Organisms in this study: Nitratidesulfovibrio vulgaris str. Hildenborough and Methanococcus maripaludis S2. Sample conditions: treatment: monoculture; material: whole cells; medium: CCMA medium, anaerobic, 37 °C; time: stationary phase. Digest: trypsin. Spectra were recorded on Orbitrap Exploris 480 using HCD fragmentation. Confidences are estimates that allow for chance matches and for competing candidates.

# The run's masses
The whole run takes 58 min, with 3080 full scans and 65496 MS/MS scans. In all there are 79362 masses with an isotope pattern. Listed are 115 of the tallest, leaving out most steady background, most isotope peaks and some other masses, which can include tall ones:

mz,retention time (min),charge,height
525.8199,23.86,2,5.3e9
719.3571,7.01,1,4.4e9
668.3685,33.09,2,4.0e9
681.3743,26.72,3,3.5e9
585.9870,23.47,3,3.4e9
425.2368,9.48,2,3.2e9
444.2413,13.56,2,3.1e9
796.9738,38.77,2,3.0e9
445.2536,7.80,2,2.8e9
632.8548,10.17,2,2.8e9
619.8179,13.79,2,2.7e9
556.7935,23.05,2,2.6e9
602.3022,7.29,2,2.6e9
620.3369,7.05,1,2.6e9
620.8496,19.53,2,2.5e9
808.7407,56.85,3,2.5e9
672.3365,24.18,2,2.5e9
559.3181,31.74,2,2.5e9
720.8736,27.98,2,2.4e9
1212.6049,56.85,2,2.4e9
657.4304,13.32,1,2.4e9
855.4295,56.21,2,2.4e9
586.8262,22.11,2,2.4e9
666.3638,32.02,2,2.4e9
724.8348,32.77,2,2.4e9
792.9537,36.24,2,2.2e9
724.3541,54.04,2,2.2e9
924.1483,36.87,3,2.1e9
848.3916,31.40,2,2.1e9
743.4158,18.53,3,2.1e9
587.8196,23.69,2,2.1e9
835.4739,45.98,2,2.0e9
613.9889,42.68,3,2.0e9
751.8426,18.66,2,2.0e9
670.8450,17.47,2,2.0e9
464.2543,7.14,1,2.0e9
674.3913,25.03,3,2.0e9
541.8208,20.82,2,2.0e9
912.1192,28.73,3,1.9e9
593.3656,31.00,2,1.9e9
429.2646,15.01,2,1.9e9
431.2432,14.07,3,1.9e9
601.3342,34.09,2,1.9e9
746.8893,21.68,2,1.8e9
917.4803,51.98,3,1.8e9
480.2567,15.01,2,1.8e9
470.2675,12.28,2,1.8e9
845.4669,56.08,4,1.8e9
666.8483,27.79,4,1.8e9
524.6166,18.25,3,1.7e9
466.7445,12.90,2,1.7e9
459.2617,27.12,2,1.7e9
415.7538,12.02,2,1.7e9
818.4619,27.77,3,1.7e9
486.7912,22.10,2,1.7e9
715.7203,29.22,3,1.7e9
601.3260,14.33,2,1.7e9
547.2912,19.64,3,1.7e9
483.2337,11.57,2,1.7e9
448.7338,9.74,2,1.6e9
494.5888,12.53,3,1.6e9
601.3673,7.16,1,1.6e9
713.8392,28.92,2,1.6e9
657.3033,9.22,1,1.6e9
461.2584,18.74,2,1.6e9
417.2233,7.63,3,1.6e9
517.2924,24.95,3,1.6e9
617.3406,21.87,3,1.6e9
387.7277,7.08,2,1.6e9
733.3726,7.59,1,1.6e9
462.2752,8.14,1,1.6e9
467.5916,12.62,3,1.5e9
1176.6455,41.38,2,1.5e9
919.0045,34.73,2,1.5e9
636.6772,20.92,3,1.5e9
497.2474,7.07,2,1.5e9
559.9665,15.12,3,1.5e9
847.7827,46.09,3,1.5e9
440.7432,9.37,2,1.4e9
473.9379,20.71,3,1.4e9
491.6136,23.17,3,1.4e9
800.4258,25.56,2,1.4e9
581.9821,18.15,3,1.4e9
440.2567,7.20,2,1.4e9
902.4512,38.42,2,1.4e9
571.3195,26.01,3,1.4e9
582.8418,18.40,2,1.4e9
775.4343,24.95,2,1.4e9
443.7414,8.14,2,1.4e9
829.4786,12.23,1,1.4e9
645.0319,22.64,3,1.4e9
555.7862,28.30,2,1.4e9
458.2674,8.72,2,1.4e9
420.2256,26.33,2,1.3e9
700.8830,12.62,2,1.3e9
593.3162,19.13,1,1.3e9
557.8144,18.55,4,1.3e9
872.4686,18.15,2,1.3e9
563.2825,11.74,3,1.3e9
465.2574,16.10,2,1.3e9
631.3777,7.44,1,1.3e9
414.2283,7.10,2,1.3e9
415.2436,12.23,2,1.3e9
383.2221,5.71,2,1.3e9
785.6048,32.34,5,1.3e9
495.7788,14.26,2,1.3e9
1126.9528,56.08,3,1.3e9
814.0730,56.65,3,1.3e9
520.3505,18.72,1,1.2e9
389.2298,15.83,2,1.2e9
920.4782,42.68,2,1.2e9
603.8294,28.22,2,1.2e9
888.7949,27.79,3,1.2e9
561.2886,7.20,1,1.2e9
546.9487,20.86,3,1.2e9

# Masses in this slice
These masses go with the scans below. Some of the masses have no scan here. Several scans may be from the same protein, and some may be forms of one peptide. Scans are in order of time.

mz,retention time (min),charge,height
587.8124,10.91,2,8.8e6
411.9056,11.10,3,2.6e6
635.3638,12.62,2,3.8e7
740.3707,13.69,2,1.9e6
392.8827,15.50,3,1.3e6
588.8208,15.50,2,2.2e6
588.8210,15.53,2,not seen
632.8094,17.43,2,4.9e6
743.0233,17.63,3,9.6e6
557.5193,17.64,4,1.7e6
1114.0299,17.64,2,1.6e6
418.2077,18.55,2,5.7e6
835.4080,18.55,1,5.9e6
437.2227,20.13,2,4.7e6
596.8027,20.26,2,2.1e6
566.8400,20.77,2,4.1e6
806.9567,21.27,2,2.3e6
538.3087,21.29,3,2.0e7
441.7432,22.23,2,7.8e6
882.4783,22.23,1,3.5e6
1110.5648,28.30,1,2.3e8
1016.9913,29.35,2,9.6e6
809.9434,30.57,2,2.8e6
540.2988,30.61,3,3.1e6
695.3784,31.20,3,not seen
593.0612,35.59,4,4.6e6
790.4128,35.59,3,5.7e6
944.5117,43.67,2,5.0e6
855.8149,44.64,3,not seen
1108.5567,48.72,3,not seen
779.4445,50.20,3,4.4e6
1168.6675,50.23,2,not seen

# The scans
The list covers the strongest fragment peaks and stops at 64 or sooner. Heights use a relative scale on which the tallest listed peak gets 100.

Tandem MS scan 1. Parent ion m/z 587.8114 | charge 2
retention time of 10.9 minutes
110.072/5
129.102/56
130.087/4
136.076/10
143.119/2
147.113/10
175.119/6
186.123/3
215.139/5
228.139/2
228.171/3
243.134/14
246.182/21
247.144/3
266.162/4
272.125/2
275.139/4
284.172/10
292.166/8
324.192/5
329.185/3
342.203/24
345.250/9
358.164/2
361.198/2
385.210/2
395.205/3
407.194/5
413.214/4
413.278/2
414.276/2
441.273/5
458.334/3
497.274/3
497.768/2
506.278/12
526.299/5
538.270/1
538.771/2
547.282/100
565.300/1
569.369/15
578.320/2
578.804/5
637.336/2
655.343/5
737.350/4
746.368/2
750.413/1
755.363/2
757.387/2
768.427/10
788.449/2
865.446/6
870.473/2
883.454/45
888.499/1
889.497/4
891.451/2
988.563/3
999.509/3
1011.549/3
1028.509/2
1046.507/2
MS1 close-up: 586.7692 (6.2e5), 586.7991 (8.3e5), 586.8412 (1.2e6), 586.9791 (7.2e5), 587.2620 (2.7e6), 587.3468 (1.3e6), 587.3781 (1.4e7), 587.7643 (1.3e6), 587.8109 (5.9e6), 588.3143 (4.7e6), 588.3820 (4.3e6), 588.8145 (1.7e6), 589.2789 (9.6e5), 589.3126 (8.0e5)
Assigned peaks:
110.072: immonium H
129.102: y1-H2O
130.087: y1-NH3
136.076: immonium Y
147.113: y1
266.162: y2-H2O
275.139: b2-NH3
284.172: y2
292.166: b2
358.164: int. DLE
395.205: y3-H2O
407.194: b3
413.214: y3
497.274: y8-H2O(2+)
497.768: y8-NH3(2+)
506.278: y8(2+)
526.299: y4
578.804: p-H2O(2+)
637.336: y5-H2O
655.343: y5
750.413: y6-H2O
768.427: y6
865.446: y7-H2O
883.454: y7
891.451: b7
1011.549: y8
1028.509: b8
ID: YKDLEIEHK
ID confidence: 0.99
Runners-up: none
From: Basic helix-loop-helix dimerization domain bHLH (MMP1346, Q6LXK4)

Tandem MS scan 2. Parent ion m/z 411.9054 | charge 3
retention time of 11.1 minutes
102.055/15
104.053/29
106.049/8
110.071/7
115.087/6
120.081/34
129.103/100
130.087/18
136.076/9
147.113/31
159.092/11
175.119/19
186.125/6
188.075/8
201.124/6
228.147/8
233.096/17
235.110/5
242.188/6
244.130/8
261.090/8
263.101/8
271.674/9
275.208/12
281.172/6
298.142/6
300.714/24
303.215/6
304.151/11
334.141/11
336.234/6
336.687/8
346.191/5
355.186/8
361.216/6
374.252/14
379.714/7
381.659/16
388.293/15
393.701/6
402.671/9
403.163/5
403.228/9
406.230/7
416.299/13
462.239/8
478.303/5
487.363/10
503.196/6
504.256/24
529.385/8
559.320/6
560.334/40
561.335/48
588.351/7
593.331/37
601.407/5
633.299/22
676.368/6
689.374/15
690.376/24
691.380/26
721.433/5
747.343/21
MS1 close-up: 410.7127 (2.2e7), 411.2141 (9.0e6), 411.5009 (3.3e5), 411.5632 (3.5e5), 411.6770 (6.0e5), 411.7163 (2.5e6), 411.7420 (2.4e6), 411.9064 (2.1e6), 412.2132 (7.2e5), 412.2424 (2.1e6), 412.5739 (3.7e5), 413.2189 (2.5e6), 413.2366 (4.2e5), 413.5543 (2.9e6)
Assigned peaks:
102.055: immonium E
120.081: immonium F
129.103: y1-H2O
130.087: y1-NH3
147.113: y1
228.147: b2
275.208: y2
388.293: y3
406.230: p-NH3(3+)
487.363: y4
504.256: b4
601.407: y5
633.299: b5
747.343: b6
ID: ARFEENVIKK
ID confidence: 0.99
Runners-up: none
From: Uncharacterized protein (MMP0332, Q6M0D9)

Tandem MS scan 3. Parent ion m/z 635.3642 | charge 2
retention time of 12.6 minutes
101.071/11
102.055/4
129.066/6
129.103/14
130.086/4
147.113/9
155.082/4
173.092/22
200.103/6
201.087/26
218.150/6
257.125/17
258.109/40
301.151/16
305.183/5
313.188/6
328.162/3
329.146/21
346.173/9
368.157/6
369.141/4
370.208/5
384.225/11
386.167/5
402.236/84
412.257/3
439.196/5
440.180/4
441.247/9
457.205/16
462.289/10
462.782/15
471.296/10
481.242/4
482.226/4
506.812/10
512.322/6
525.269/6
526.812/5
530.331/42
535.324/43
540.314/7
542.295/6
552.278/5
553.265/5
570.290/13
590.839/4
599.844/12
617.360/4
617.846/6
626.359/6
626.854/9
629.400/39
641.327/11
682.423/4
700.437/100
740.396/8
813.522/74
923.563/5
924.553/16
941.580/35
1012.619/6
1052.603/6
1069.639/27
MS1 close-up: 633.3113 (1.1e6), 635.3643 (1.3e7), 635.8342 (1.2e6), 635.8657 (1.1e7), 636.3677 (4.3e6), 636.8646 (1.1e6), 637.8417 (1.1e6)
Assigned peaks:
102.055: immonium E
129.103: y1-H2O
130.086: y1-NH3
147.113: y1
173.092: a2
201.087: b2
305.183: y3
370.208: int. PGSK
384.225: y4-H2O
402.236: y4
512.322: y5-H2O
525.269: b5
526.812: y10-NH3(2+)
530.331: y5
535.324: y10(2+)
590.839: y11-H2O(2+)
599.844: y11(2+)
626.359: p-H2O(2+)
626.854: p-NH3(2+)
740.396: b7
1052.603: y10-NH3
1069.639: y10
ID: AEK[+42.0106]PGSKKPTGK
ID confidence: 0.70
Runners-up: none

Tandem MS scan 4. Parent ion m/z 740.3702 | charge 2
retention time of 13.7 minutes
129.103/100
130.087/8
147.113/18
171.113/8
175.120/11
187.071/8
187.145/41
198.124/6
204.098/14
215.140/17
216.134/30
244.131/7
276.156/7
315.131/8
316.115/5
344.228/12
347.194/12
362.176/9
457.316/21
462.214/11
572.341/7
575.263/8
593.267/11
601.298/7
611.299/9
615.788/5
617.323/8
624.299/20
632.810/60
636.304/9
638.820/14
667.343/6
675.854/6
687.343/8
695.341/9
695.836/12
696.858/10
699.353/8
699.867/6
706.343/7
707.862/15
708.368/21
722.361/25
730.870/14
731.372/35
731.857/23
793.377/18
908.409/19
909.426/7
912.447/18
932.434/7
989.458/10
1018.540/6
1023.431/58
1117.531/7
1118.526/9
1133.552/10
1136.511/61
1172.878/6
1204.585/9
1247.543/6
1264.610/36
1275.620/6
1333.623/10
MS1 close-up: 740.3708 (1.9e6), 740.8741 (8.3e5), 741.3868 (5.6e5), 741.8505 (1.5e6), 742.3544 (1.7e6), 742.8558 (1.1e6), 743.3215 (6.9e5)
Assigned peaks:
129.103: y1-H2O
130.087: y1-NH3
147.113: y1
187.071: int. DA
198.124: b2-H2O
216.134: b2
276.156: y2
316.115: int. DAE
344.228: b3
347.194: y3
457.316: b4
462.214: y4
572.341: b5
593.267: y5
624.299: y11-NH3(2+)
632.810: y11(2+)
696.858: y12(2+)
706.343: y6
731.372: p-H2O(2+)
731.857: p-NH3(2+)
793.377: y7
908.409: y8
1018.540: b9
1023.431: y9
1133.552: b10
1136.511: y10
1204.585: b11
1264.610: y11
1333.623: b12
ID: SKKIDDSIMDAEK
ID confidence: 0.90
Runners-up: none
From: Basic helix-loop-helix dimerization domain bHLH (MMP1346, Q6LXK4)

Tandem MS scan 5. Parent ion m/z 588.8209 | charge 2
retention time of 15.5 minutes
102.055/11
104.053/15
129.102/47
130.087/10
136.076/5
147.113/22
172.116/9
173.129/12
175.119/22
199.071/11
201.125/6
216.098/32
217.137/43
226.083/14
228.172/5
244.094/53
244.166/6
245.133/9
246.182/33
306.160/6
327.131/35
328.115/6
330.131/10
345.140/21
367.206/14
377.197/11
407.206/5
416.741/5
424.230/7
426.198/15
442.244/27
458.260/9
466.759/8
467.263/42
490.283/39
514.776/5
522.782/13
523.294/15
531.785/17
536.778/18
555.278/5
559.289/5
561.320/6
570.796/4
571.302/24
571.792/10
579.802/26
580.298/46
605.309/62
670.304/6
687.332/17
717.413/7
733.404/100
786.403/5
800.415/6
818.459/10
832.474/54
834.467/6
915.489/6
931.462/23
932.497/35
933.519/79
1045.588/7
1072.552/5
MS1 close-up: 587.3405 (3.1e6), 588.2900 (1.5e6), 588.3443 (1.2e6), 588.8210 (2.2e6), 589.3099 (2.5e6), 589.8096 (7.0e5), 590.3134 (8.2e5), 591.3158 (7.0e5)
Assigned peaks:
104.053: immonium M
129.102: y1-H2O
130.087: y1-NH3
147.113: y1
217.137: a2
228.172: y2-H2O
245.133: b2
246.182: y2
458.260: int. TDKI
466.759: y8(2+)
514.776: y9-NH3(2+)
523.294: y9(2+)
579.802: p-H2O(2+)
580.298: p-NH3(2+)
717.413: y6
818.459: y7
915.489: y8-NH3
931.462: b8
932.497: y8
1045.588: y9
ID: MLNTDKIDVK
ID confidence: 0.99
Runners-up: none
From: Putative DNA helicase (MMP1581, Q6LWX3)
Apparently also in the isolation window: NETVKDLAMR [z=2] - y1 175.119, b2 244.094, y2 306.160, b3 345.140, y3 377.197, y4 490.283, y5 605.309, b6 687.332, y6 733.404, b7 800.415, y7 832.474, y8 933.519

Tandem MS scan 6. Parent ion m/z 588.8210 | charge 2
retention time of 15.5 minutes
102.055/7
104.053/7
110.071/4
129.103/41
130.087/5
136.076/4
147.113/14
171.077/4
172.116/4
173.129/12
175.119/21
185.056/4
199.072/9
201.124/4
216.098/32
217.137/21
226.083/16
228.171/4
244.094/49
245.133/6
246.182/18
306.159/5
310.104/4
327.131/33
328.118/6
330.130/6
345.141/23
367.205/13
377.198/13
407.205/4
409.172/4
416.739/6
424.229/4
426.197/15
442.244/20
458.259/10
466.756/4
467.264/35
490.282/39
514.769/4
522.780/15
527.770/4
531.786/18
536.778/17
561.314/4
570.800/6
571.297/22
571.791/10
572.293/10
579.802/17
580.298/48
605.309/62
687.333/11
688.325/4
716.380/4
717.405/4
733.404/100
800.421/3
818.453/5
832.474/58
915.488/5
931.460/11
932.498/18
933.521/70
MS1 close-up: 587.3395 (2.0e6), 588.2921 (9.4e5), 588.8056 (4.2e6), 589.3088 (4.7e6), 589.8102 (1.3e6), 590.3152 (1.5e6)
The same precursor as scan 5 and at about the same time. The peaks in common include scan 5's b2, b8, y1, y2, y6, y7, y8 and y8(2+).
Assigned peaks:
104.053: immonium M
129.103: y1-H2O
130.087: y1-NH3
147.113: y1
217.137: a2
228.171: y2-H2O
245.133: b2
246.182: y2
466.756: y8(2+)
580.298: p-NH3(2+)
717.405: y6
818.453: y7
915.488: y8-NH3
931.460: b8
932.498: y8
ID: MLNTDKIDVK
ID confidence: 0.99
Runners-up: none
From: Putative DNA helicase (MMP1581, Q6LWX3)
Apparently also in the isolation window: NETVKDLAMR [z=2] - y1 175.119, b2 244.094, y2 306.159, b3 345.141, y3 377.198, y4 490.282, y5 605.309, b6 687.333, y6 733.404, b7 800.421, y7 832.474, y8 933.521

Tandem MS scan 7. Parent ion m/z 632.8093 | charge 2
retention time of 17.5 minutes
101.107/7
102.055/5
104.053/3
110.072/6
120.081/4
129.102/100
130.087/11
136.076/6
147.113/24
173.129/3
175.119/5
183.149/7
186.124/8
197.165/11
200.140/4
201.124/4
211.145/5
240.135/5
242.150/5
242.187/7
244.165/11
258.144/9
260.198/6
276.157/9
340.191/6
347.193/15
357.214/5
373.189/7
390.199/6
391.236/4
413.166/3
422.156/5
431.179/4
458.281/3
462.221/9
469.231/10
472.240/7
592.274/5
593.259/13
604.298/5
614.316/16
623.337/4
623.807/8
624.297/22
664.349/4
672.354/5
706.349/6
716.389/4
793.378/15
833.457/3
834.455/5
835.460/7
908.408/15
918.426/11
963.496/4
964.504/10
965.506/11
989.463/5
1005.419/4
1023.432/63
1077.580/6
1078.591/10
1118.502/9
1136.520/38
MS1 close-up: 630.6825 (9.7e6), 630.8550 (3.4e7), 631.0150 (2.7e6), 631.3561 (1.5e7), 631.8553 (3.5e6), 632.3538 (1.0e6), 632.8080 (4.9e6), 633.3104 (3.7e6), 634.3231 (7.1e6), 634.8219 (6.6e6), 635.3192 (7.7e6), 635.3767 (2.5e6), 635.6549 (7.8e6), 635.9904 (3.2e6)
Relative to scan 4, this peptide measures about 215.12 Da lighter. The peaks in common include scan 4's y3, y4, y5, y6, y7, y8, y9 and y10. Shifted by that mass: scan 4's b4 to 242.187 (b2 here), b5 to 357.214 (b3 here), b10 to 918.426 (b8 here), b11 to 989.463 (b9 here), b12 to 1118.502 (b10 here).
Assigned peaks:
101.107: a1
102.055: immonium E
104.053: immonium M
129.102: y1-H2O
130.087: y1-NH3
147.113: y1
173.129: int. SI-CO
201.124: int. SI
242.187: b2
258.144: y2-H2O
276.157: y2
340.191: b3-NH3
347.193: y3
357.214: b3
431.179: int. IDDS
462.221: y4
472.240: b4
593.259: y5
623.807: p-H2O(2+)
624.297: p-NH3(2+)
672.354: b6
706.349: y6
793.378: y7
908.408: y8
918.426: b8
989.463: b9
1005.419: y9-H2O
1023.432: y9
1118.502: b10
1136.520: y10
ID: KIDDSIMDAEK
ID confidence: 0.99
Runners-up: none
From: Basic helix-loop-helix dimerization domain bHLH (MMP1346, Q6LXK4)

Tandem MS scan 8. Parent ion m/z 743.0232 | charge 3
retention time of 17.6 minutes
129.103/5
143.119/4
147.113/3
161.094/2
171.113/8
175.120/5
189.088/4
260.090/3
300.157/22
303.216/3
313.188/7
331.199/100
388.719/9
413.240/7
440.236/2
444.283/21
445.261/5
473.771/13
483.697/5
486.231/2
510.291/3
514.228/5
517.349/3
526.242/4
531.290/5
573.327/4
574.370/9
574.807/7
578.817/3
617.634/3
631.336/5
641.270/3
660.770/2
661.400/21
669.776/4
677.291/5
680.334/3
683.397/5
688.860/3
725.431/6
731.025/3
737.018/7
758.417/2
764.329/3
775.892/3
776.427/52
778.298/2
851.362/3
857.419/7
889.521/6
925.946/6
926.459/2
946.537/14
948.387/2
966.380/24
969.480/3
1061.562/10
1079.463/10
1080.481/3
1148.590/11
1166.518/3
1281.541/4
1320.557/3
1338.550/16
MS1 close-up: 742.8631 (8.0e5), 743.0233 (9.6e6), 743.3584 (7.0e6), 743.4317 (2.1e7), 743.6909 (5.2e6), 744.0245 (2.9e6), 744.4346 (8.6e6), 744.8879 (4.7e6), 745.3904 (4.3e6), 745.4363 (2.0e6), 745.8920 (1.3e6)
Assigned peaks:
143.119: int. GI-CO
161.094: a2
171.113: int. GI
175.120: y1
189.088: b2
260.090: int. SDG
303.216: y2
331.199: y6(2+)
388.719: y7(2+)
445.261: y8(2+)
473.771: y9(2+)
483.697: b9(2+)
486.231: a5
514.228: b5
517.349: y4
531.290: y10(2+)
574.370: y5
574.807: y11(2+)
631.336: y12(2+)
641.270: b12(2+)
660.770: b13-H2O(2+)
661.400: y6
669.776: b13(2+)
677.291: b6
680.334: y13-NH3(2+)
688.860: y13(2+)
737.018: p-H2O(3+)
758.417: y7-H2O
764.329: b7
775.892: y15(2+)
776.427: y7
851.362: b8
857.419: y16(2+)
889.521: y8
925.946: y17(2+)
946.537: y9
948.387: b9-H2O
966.380: b9
969.480: y18(2+)
1061.562: y10
1079.463: b10
1148.590: y11
1166.518: b11
1281.541: b12
1320.557: b13-H2O
1338.550: b13
ID: STTSHYSSDLSDGIDSGTIKR
ID confidence: 0.99
Runners-up: none
From: C1A family cysteine protease (MMP0812, Q6LZ17)

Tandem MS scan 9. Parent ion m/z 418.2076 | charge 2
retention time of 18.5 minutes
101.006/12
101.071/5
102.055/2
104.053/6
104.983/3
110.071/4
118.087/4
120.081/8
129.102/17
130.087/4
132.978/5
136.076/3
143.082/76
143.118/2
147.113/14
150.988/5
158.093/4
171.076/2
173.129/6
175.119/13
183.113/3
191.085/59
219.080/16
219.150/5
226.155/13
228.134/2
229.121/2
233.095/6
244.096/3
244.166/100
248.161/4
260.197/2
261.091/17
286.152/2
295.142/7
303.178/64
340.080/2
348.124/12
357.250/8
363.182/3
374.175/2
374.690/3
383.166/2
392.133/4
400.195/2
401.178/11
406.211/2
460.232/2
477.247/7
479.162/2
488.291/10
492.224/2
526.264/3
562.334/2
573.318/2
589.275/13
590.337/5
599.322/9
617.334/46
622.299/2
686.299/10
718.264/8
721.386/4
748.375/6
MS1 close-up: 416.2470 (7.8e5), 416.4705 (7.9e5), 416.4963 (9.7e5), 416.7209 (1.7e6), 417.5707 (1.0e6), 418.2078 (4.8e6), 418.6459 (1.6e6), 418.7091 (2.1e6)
Assigned peaks:
102.055: immonium E
104.053: immonium M
129.102: y1-H2O
130.087: y1-NH3
147.113: y1
191.085: a2
219.080: b2
226.155: y2-H2O
233.095: int. ME-CO
244.166: y2
261.091: int. ME
348.124: b3
357.250: y3
374.175: int. EMI
374.690: y6(2+)
392.133: int. MEM
479.162: b4
488.291: y4
599.322: y5-H2O
617.334: y5
748.375: y6
ID: SMEMIPK
ID confidence: 0.99
Runners-up: none
From: Basic helix-loop-helix dimerization domain bHLH (MMP1346, Q6LXK4)

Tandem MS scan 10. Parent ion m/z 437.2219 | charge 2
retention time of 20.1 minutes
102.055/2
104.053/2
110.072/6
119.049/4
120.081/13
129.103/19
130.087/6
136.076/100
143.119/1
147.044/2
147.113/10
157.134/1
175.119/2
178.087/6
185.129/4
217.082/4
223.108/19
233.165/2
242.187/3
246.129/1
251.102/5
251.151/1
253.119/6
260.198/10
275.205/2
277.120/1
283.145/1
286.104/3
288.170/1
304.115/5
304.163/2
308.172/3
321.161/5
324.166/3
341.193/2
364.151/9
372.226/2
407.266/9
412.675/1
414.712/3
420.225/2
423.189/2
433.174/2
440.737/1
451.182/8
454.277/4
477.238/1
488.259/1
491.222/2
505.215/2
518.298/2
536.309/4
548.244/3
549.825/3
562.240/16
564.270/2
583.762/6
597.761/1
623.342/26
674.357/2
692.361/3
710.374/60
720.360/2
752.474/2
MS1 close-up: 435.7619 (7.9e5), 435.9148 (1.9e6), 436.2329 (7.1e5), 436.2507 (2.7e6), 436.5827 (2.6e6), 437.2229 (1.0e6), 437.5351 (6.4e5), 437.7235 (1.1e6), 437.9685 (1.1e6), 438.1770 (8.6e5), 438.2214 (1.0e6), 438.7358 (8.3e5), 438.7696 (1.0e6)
Assigned peaks:
102.055: immonium E
120.081: immonium F
129.103: y1-H2O
130.087: y1-NH3
136.076: immonium Y
147.113: y1
217.082: int. SE
223.108: a2
242.187: y2-H2O
251.102: b2
260.198: y2
277.120: int. EF
286.104: int. SSE-H2O
304.115: int. SSE
364.151: int. SEF
407.266: y3
451.182: int. SSEF
477.238: int. SEFL
518.298: y4-H2O
536.309: y4
623.342: y5
692.361: y6-H2O
710.374: y6
ID: YSSEFLK
ID confidence: 0.99
Runners-up: none
From: Basic helix-loop-helix dimerization domain bHLH (MMP1346, Q6LXK4)

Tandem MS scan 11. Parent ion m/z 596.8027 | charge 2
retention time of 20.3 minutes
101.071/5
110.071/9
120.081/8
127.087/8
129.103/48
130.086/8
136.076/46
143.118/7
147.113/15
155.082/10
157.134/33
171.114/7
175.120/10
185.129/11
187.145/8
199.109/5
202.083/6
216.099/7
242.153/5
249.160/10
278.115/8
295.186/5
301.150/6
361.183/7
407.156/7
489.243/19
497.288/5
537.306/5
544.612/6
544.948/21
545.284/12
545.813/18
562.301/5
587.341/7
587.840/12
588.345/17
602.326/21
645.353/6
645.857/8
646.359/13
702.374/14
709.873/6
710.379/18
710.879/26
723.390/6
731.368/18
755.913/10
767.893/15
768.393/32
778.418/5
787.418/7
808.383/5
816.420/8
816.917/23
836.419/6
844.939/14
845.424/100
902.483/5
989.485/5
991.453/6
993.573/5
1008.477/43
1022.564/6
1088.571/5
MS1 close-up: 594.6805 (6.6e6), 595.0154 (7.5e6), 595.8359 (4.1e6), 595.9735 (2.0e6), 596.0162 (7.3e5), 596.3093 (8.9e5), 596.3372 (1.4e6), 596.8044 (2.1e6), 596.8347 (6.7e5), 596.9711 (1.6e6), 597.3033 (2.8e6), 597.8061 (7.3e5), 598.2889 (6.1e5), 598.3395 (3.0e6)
Assigned peaks:
101.071: immonium Q
136.076: immonium Y
157.134: a2
175.120: y1
185.129: b2
361.183: y3
407.156: int. YNE
489.243: y4
602.326: y5
731.368: y6
845.424: y7
991.453: y8-NH3
1008.477: y8
ID: AIYNEIQEGR
ID confidence: 0.99
Runners-up: none
From: Fumarate reductase (CoM/CoB) subunit A (HNP93_000454, A0A7J9P3F9)

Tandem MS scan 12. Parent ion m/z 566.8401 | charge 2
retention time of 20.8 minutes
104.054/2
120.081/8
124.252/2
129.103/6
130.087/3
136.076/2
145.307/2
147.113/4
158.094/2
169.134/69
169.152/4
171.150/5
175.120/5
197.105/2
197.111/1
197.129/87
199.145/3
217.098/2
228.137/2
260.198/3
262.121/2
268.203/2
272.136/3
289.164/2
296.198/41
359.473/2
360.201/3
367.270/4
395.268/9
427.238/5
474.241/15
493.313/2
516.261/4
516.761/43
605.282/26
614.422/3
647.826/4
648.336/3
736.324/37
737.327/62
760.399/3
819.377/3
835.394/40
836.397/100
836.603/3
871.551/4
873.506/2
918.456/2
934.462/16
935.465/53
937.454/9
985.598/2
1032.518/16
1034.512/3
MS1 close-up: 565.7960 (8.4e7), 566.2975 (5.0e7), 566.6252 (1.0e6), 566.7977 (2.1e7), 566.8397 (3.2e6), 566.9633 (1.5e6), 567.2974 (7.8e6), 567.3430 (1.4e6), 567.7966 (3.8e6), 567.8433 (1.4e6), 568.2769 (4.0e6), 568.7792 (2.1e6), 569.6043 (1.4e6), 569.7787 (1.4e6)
Assigned peaks:
120.081: immonium F
129.103: y1-H2O
130.087: y1-NH3
147.113: y1
260.198: y2
262.121: b2
493.313: y8(2+)
614.422: y5
760.399: b6
871.551: y7
985.598: y8
ID: FNEKLQIIK
ID confidence: 0.65
Runners-up: none
From: Basic helix-loop-helix dimerization domain bHLH (MMP1346, Q6LXK4), if the peptide is right
Apparently also in the isolation window: VPVVMMNANR [z=2] - y1 175.120, b2 197.129, y2 289.164, b3 296.198, y3 360.201, b4 395.268, y4 474.241, y5 605.282, y6 736.324, y7 835.394, y8 934.462

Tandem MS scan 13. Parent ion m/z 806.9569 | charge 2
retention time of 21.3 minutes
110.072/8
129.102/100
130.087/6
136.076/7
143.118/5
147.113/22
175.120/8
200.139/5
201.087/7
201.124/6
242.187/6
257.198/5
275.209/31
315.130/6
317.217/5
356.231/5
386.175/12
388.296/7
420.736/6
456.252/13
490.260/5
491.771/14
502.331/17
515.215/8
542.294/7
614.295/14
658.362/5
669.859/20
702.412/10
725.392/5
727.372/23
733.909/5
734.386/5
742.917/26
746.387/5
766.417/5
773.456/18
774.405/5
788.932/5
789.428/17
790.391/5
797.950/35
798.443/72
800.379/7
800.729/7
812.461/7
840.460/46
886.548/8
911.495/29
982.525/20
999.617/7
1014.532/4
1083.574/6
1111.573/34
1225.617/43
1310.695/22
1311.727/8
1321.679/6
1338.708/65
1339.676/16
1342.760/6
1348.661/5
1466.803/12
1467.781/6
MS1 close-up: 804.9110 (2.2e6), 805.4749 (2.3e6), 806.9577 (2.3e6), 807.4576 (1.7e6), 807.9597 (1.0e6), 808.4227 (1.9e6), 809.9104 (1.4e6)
Assigned peaks:
129.102: y1-H2O
130.087: y1-NH3
147.113: y1
201.087: int. AE
242.187: int. LK
257.198: y2-H2O
275.209: y2
315.130: int. AEN
356.231: int. NLK
386.175: b3
388.296: y3
420.736: b7(2+)
456.252: b8(2+)
491.771: b9(2+)
502.331: y4
515.215: b4
614.295: b5
669.859: b12(2+)
702.412: y6
725.392: b13-NH3(2+)
727.372: b6
733.909: b13(2+)
773.456: y7
797.950: p-H2O(2+)
798.443: p-NH3(2+)
812.461: a7
840.460: b7
886.548: y8
911.495: b8
982.525: b9
999.617: y9
1111.573: b10
1225.617: b11
1321.679: b12-NH3
1338.708: b12
1342.760: y12
1466.803: b13
ID: NRDEVLIAAENLKK
ID confidence: 0.98
Runners-up: none
From: Basic helix-loop-helix dimerization domain bHLH (MMP1346, Q6LXK4)

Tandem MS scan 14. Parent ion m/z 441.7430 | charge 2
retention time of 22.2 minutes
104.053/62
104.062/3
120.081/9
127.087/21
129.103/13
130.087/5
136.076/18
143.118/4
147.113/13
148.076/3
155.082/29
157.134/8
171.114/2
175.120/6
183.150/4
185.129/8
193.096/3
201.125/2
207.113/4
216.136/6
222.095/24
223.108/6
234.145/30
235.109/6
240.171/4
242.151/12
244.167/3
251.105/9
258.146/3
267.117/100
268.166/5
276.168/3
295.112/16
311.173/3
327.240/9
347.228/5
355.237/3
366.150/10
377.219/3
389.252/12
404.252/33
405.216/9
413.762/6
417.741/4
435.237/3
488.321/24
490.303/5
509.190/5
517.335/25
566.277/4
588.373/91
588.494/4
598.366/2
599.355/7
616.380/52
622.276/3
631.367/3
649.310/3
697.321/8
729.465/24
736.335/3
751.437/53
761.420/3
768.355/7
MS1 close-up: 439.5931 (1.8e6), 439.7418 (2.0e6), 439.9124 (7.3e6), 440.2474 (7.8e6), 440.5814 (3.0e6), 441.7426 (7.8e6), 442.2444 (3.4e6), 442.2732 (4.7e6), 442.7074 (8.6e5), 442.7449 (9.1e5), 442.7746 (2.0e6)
Assigned peaks:
104.053: immonium M
129.103: y1-H2O
130.087: y1-NH3
136.076: immonium Y
143.118: int. IG-CO
147.113: y1
157.134: int. AI-CO
171.114: int. IG
185.129: int. AI
201.125: int. IS
207.113: int. YA-CO
216.136: y2-H2O
234.145: y2
235.109: int. YA
242.151: int. AIG
258.146: int. GIS
267.117: a2
295.112: b2
347.228: y3
355.237: int. AIGI
366.150: b3
404.252: y4
405.216: int. YAIG
517.335: y5
588.373: y6
751.437: y7
ID: MYAIGISK
ID confidence: 0.99
Runners-up: none
From: Basic helix-loop-helix dimerization domain bHLH (MMP1346, Q6LXK4)
Apparently also in the isolation window: GPIQVLTR [z=2] - b2 155.082, y1 175.120, b3 268.166, y2 276.168, y3 389.252, y4 488.321, y5 616.380, y6 729.465

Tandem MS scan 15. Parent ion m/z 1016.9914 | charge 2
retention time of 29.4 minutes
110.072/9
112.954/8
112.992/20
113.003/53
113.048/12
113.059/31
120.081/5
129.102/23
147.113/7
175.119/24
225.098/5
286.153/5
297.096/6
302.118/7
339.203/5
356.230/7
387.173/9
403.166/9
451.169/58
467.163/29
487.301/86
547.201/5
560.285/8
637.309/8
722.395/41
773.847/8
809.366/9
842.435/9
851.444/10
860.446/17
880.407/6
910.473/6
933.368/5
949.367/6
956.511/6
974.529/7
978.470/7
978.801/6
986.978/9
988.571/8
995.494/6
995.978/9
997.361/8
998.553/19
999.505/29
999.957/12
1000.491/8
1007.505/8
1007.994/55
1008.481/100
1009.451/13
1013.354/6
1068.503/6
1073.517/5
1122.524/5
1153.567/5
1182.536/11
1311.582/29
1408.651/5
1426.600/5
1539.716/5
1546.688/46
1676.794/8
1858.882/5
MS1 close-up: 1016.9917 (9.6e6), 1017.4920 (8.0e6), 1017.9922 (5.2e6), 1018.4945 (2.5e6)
Assigned peaks: no assignments
ID: unidentified

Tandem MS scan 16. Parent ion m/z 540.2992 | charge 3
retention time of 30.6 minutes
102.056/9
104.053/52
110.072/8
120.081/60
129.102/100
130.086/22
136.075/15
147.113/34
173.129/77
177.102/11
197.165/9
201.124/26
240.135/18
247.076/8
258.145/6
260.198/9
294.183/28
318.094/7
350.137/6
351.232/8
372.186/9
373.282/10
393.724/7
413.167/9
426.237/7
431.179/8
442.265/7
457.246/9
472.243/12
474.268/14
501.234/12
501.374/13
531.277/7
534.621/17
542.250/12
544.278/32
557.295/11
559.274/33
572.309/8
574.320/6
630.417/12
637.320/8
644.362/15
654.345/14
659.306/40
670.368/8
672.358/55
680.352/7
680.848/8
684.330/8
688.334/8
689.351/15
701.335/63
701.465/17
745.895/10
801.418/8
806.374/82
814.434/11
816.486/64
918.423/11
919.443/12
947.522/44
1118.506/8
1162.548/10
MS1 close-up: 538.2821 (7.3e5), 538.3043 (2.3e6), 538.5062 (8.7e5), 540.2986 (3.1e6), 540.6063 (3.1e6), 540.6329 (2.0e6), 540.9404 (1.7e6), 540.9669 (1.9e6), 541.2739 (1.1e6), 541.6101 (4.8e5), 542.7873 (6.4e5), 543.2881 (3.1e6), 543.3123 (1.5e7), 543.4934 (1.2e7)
Relative to scan 7, the neutral mass is about 354.27 Da heavier. Recurring here: scan 7's b4, b6, b8, b10 and y1. Moved by the same mass: scan 7's y2 to 630.417 (y5 here), y3 to 701.465 (y6 here), y4 to 816.486 (y7 here), y5 to 947.522 (y8 here).
Assigned peaks:
102.056: immonium E
104.053: immonium M
129.102: y1-H2O
130.086: y1-NH3
147.113: y1
260.198: y2
318.094: int. DDS
351.232: y6(2+)
373.282: y3
431.179: int. IDDS
442.265: int. AEKL
472.243: b4
474.268: y8(2+)
501.374: y4
531.277: a5
534.621: p-NH3(3+)
542.250: b5-NH3
559.274: b5
574.320: y10(2+)
630.417: y5
644.362: a6
654.345: b6-H2O
672.358: b6
680.352: b12(2+)
680.848: y12-NH3(2+)
689.351: y12(2+)
701.465: y6
745.895: y13(2+)
816.486: y7
918.423: b8
947.522: y8
1118.506: b10
ID: KIDDSIMDAEKLLK
ID confidence: 0.99
Runners-up: none
From: Basic helix-loop-helix dimerization domain bHLH (MMP1346, Q6LXK4)
Apparently also in the isolation window: SLEKNEIFDSYFK [z=3] - b2 201.124, y2 294.183, y3 457.246, y4 544.278, b5 572.309, y5 659.306, y6 806.374, b7 814.434, y9 1162.548

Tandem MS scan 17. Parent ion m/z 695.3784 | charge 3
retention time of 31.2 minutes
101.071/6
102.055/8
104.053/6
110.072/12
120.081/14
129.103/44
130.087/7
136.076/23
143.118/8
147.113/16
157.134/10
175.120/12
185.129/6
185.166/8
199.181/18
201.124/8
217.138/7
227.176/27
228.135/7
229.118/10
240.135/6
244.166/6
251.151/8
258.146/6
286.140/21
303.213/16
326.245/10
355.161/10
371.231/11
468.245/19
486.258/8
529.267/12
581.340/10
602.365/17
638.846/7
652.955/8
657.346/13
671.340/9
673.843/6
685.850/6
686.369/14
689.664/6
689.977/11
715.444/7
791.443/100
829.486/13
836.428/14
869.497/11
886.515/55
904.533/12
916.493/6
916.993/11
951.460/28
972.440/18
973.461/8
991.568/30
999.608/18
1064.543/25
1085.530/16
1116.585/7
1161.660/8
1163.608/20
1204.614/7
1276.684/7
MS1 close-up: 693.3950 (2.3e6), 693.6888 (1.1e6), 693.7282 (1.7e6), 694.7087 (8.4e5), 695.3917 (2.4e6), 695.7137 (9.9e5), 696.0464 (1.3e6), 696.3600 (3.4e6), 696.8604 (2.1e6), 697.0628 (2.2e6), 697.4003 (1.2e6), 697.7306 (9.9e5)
Assigned peaks:
102.055: immonium E
175.120: y1
228.135: b2
602.365: y5
715.444: y6
829.486: y7
869.497: y8-NH3
886.515: y8
972.440: b10
999.608: y9
1085.530: b11
ID: INDGKNEGSGLIGNLNLISR
ID confidence: 0.90
Runners-up: none
From: C1A family cysteine protease (MMP0812, Q6LZ17)
Apparently also in the isolation window: IDGLSIPYLDKR [z=2] - b2 229.118, b3 286.140, y2 303.213, b5 486.258, y6 791.443, y7 904.533, y8 991.568

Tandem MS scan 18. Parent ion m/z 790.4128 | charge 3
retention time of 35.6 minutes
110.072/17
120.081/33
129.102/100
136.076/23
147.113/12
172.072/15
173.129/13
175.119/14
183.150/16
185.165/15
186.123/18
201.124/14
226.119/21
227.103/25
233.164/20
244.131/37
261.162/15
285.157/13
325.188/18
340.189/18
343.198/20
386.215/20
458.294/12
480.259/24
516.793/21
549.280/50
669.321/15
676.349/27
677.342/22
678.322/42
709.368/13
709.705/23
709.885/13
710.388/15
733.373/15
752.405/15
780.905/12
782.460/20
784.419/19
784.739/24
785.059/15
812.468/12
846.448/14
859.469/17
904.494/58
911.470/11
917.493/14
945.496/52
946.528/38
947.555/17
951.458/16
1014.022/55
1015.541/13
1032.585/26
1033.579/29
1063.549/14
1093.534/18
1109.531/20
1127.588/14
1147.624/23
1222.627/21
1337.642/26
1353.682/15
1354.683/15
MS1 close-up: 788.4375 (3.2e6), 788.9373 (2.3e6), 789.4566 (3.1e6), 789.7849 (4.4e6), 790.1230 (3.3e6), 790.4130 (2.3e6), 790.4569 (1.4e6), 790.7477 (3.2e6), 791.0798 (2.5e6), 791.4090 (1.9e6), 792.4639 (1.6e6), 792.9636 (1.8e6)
Assigned peaks:
110.072: immonium H
136.076: immonium Y
175.119: y1
226.119: b2-H2O
227.103: b2-NH3
244.131: b2
325.188: b3-H2O
343.198: b3
386.215: y3
480.259: b4
516.793: y8(2+)
549.280: y4
669.321: b13(2+)
676.349: y18(3+)
678.322: y5
709.368: y19(3+)
709.705: y19(3+) M+1
709.885: y12(2+)
710.388: y12(2+) M+1
733.373: b14(2+)
780.905: b15-H2O(2+)
784.419: p-H2O(3+)
784.739: p-NH3(3+)
846.448: b16(2+)
859.469: y15(2+)
904.494: y7
945.496: y17(2+)
951.458: b9
1014.022: y18(2+)
1015.541: y8-NH3
1032.585: y8
1063.549: y19(2+)
1109.531: b11
1127.588: y20(2+)
1147.624: y9
1222.627: b12
1337.642: b13
ID: DKVHGDAIDSALDKILEYPNR
ID confidence: 0.99
Runners-up: none
From: Addiction module RelE/StbE family toxin (MMP0476, Q6LZZ7)

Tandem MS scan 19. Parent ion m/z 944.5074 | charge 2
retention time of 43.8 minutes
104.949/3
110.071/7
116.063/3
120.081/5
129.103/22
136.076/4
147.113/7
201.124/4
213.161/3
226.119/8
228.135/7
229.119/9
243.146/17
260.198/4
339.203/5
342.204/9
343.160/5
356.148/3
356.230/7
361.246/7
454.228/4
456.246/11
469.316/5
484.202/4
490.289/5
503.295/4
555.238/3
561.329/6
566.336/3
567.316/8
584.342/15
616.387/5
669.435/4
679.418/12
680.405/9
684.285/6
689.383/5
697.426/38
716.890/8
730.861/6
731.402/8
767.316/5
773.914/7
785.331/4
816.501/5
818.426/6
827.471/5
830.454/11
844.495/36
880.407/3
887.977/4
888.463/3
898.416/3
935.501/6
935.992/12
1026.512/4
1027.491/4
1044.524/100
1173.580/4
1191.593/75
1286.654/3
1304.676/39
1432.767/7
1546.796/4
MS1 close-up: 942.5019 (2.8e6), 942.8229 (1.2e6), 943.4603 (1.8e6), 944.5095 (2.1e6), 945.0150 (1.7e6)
Assigned peaks: no assignments
ID: not identified

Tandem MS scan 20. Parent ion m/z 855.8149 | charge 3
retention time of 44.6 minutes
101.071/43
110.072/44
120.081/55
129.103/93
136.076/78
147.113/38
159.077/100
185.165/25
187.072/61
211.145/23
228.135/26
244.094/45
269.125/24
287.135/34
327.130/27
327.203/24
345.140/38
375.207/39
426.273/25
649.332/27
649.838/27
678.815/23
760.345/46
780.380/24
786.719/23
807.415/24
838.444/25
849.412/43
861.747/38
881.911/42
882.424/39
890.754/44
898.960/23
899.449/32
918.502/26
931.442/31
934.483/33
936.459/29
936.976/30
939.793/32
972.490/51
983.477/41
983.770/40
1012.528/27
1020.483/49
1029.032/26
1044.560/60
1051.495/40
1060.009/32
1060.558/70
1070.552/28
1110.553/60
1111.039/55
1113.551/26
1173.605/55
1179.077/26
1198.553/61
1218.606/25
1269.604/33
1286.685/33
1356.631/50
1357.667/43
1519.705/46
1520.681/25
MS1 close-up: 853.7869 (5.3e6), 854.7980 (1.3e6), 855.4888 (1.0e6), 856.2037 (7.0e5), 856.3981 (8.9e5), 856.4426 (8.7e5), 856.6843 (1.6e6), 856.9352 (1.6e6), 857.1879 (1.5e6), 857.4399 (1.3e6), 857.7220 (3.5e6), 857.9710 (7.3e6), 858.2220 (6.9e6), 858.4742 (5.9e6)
Assigned peaks: no assignments
ID: none found

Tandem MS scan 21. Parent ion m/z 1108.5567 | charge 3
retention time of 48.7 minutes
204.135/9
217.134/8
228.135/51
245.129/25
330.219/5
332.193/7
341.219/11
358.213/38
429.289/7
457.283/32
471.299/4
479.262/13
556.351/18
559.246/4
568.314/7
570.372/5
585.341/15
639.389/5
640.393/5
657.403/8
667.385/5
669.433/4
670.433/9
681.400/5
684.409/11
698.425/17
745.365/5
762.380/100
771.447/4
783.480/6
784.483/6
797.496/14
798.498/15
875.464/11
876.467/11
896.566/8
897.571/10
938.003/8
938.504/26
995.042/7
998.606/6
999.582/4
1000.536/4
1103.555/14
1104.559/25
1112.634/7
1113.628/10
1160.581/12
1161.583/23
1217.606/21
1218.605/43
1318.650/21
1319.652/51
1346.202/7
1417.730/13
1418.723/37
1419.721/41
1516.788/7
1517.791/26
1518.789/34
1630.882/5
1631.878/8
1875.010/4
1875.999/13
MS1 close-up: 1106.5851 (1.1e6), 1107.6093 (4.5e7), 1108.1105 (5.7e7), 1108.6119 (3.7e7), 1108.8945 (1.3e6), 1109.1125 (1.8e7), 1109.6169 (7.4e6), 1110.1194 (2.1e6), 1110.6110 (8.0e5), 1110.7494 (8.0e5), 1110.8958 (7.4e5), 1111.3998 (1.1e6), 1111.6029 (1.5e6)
Assigned peaks: no assignments
ID: no reliable match
Several fragments fit a peptide of similar m/z: LNIPFIVVTGGPMLPGEFQGK [z=2] - y2 204.135, b2 228.135, y3 332.193, b3 341.219, y4 479.262, b5 585.341, b6 698.425, y7 762.380, b7 797.496, y8 875.464, b8 896.566, y10 1103.555, y11 1160.581, y12 1217.606, y13 1318.650, y15 1516.788

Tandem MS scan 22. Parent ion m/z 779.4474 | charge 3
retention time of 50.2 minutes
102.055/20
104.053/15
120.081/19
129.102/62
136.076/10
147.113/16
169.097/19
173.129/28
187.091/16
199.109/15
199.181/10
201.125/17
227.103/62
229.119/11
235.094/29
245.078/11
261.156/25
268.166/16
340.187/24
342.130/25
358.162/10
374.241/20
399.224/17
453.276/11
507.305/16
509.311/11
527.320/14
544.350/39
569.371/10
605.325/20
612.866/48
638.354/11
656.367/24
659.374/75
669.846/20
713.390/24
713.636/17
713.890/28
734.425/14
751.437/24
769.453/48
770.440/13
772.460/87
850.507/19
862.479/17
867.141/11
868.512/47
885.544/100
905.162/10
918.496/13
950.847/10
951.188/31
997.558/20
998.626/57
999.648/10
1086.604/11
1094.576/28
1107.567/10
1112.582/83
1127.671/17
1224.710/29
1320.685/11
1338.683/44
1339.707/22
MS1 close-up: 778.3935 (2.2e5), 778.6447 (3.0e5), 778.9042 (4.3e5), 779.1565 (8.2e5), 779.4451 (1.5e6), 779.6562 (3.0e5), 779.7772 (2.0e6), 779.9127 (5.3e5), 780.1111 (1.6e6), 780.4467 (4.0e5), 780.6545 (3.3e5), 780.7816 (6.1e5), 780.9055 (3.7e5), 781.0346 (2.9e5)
Assigned peaks:
102.055: a1
129.102: y1-H2O
147.113: y1
199.109: int. PE-CO
201.125: int. VE-CO
227.103: int. PE
229.119: int. VE
245.078: int. ED
261.156: y2
340.187: int. PEI
342.130: int. EDP
374.241: y3
399.224: int. LIDG
509.311: b5-H2O
527.320: b5
544.350: y5
605.325: b11(2+)
612.866: y11(2+)
638.354: b6-H2O
656.367: b6
659.374: y6
669.846: b12(2+)
751.437: b7-H2O
769.453: b7
772.460: y7
850.507: b8-H2O
868.512: b8
885.544: y8
997.558: b9
998.626: y9
1086.604: b20-H2O(2+)
1094.576: b10-H2O
1112.582: b10
1127.671: y10
1320.685: b12-H2O
1338.683: b12
ID: EGIKVELVEDPEILIDGLLNK
ID confidence: 0.90
Runners-up: none
From: Basic helix-loop-helix dimerization domain bHLH (MMP1346, Q6LXK4)

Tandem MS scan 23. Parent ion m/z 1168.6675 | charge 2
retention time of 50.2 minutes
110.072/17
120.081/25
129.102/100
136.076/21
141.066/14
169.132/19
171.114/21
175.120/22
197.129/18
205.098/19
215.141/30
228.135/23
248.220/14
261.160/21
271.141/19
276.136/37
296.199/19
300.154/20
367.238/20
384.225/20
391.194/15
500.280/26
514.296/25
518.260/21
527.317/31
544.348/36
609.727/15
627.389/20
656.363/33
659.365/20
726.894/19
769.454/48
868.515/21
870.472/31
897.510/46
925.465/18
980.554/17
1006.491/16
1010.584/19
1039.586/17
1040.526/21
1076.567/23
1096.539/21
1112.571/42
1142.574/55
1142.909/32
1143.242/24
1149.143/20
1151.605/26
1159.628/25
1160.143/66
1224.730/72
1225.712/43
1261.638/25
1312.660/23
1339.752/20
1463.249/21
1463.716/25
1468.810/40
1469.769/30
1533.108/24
Same neutral mass as scan 22, at another charge and at about the same time. Shared peaks include scan 22's b5, b6, b7, b8, b10, y2, y5 and y6.
Assigned peaks:
129.102: y1-H2O
261.160: y2
300.154: b3
527.317: b5
544.348: y5
656.363: b6
659.365: y6
769.454: b7
868.515: b8
1010.584: y18-NH3(2+)
1112.571: b10
1159.628: p-H2O(2+)
1160.143: p-NH3(2+)
1224.730: y11
1339.752: y12
1468.810: y13
ID: EGIKVELVEDPEILIDGLLNK
ID confidence: 0.90
Runners-up: none
From: Basic helix-loop-helix dimerization domain bHLH (MMP1346, Q6LXK4)

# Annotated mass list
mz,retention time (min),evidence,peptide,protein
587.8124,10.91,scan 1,YKDLEIEHK,Basic helix-loop-helix dimerization domain bHLH (Q6LXK4)
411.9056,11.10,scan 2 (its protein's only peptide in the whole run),ARFEENVIKK,Uncharacterized protein (Q6M0D9) (rests on one peptide)
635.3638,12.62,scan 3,AEK[+42.0106]PGSKKPTGK (uncertain),-
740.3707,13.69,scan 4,SKKIDDSIMDAEK,Basic helix-loop-helix dimerization domain bHLH (Q6LXK4)
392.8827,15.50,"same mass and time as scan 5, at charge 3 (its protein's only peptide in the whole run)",MLNTDKIDVK,Putative DNA helicase (Q6LWX3) (rests on one peptide)
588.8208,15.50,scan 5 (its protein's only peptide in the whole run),MLNTDKIDVK,Putative DNA helicase (Q6LWX3) (rests on one peptide)
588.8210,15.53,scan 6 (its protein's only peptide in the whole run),MLNTDKIDVK,Putative DNA helicase (Q6LWX3) (rests on one peptide)
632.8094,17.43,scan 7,KIDDSIMDAEK,Basic helix-loop-helix dimerization domain bHLH (Q6LXK4)
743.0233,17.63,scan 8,STTSHYSSDLSDGIDSGTIKR,C1A family cysteine protease (Q6LZ17)
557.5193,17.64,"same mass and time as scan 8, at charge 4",STTSHYSSDLSDGIDSGTIKR,C1A family cysteine protease (Q6LZ17)
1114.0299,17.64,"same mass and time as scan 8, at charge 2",STTSHYSSDLSDGIDSGTIKR,C1A family cysteine protease (Q6LZ17)
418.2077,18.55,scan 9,SMEMIPK,Basic helix-loop-helix dimerization domain bHLH (Q6LXK4)
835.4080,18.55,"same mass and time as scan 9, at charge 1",SMEMIPK,Basic helix-loop-helix dimerization domain bHLH (Q6LXK4)
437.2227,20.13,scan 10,YSSEFLK,Basic helix-loop-helix dimerization domain bHLH (Q6LXK4)
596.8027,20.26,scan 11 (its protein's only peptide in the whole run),AIYNEIQEGR,Fumarate reductase (CoM/CoB) subunit A (A0A7J9P3F9) (rests on one peptide)
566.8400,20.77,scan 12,FNEKLQIIK (uncertain),"Basic helix-loop-helix dimerization domain bHLH (Q6LXK4), if the peptide is right"
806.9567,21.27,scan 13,NRDEVLIAAENLKK,Basic helix-loop-helix dimerization domain bHLH (Q6LXK4)
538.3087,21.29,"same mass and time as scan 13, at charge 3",NRDEVLIAAENLKK,Basic helix-loop-helix dimerization domain bHLH (Q6LXK4)
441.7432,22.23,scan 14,MYAIGISK,Basic helix-loop-helix dimerization domain bHLH (Q6LXK4)
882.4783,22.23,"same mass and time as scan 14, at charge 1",MYAIGISK,Basic helix-loop-helix dimerization domain bHLH (Q6LXK4)
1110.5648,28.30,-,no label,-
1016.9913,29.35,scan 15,no label,-
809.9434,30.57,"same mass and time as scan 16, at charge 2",KIDDSIMDAEKLLK,Basic helix-loop-helix dimerization domain bHLH (Q6LXK4)
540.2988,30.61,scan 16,KIDDSIMDAEKLLK,Basic helix-loop-helix dimerization domain bHLH (Q6LXK4)
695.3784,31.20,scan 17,INDGKNEGSGLIGNLNLISR,C1A family cysteine protease (Q6LZ17)
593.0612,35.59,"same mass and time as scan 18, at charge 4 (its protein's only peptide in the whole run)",DKVHGDAIDSALDKILEYPNR,Addiction module RelE/StbE family toxin (Q6LZZ7) (rests on one peptide)
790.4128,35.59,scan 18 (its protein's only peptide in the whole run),DKVHGDAIDSALDKILEYPNR,Addiction module RelE/StbE family toxin (Q6LZZ7) (rests on one peptide)
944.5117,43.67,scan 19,no label,-
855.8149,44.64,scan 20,no label,-
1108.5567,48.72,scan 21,no label,-
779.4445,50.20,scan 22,EGIKVELVEDPEILIDGLLNK,Basic helix-loop-helix dimerization domain bHLH (Q6LXK4)
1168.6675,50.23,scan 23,EGIKVELVEDPEILIDGLLNK,Basic helix-loop-helix dimerization domain bHLH (Q6LXK4)

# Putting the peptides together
- Scans 1, 4, 7, 9, 10, 13, 14, 16, 22 and 23: 9 peptides of Basic helix-loop-helix dimerization domain bHLH (MMP1346, Q6LXK4). These scans cover residues 1-43, 111-124, 139-154 and 161-169 of its 243 residues. Scan 12 may belong here too.
- Scans 8 and 17: 2 peptides of C1A family cysteine protease (MMP0812, Q6LZ17). These scans cover residues 168-187 and 565-585 of its 717 residues.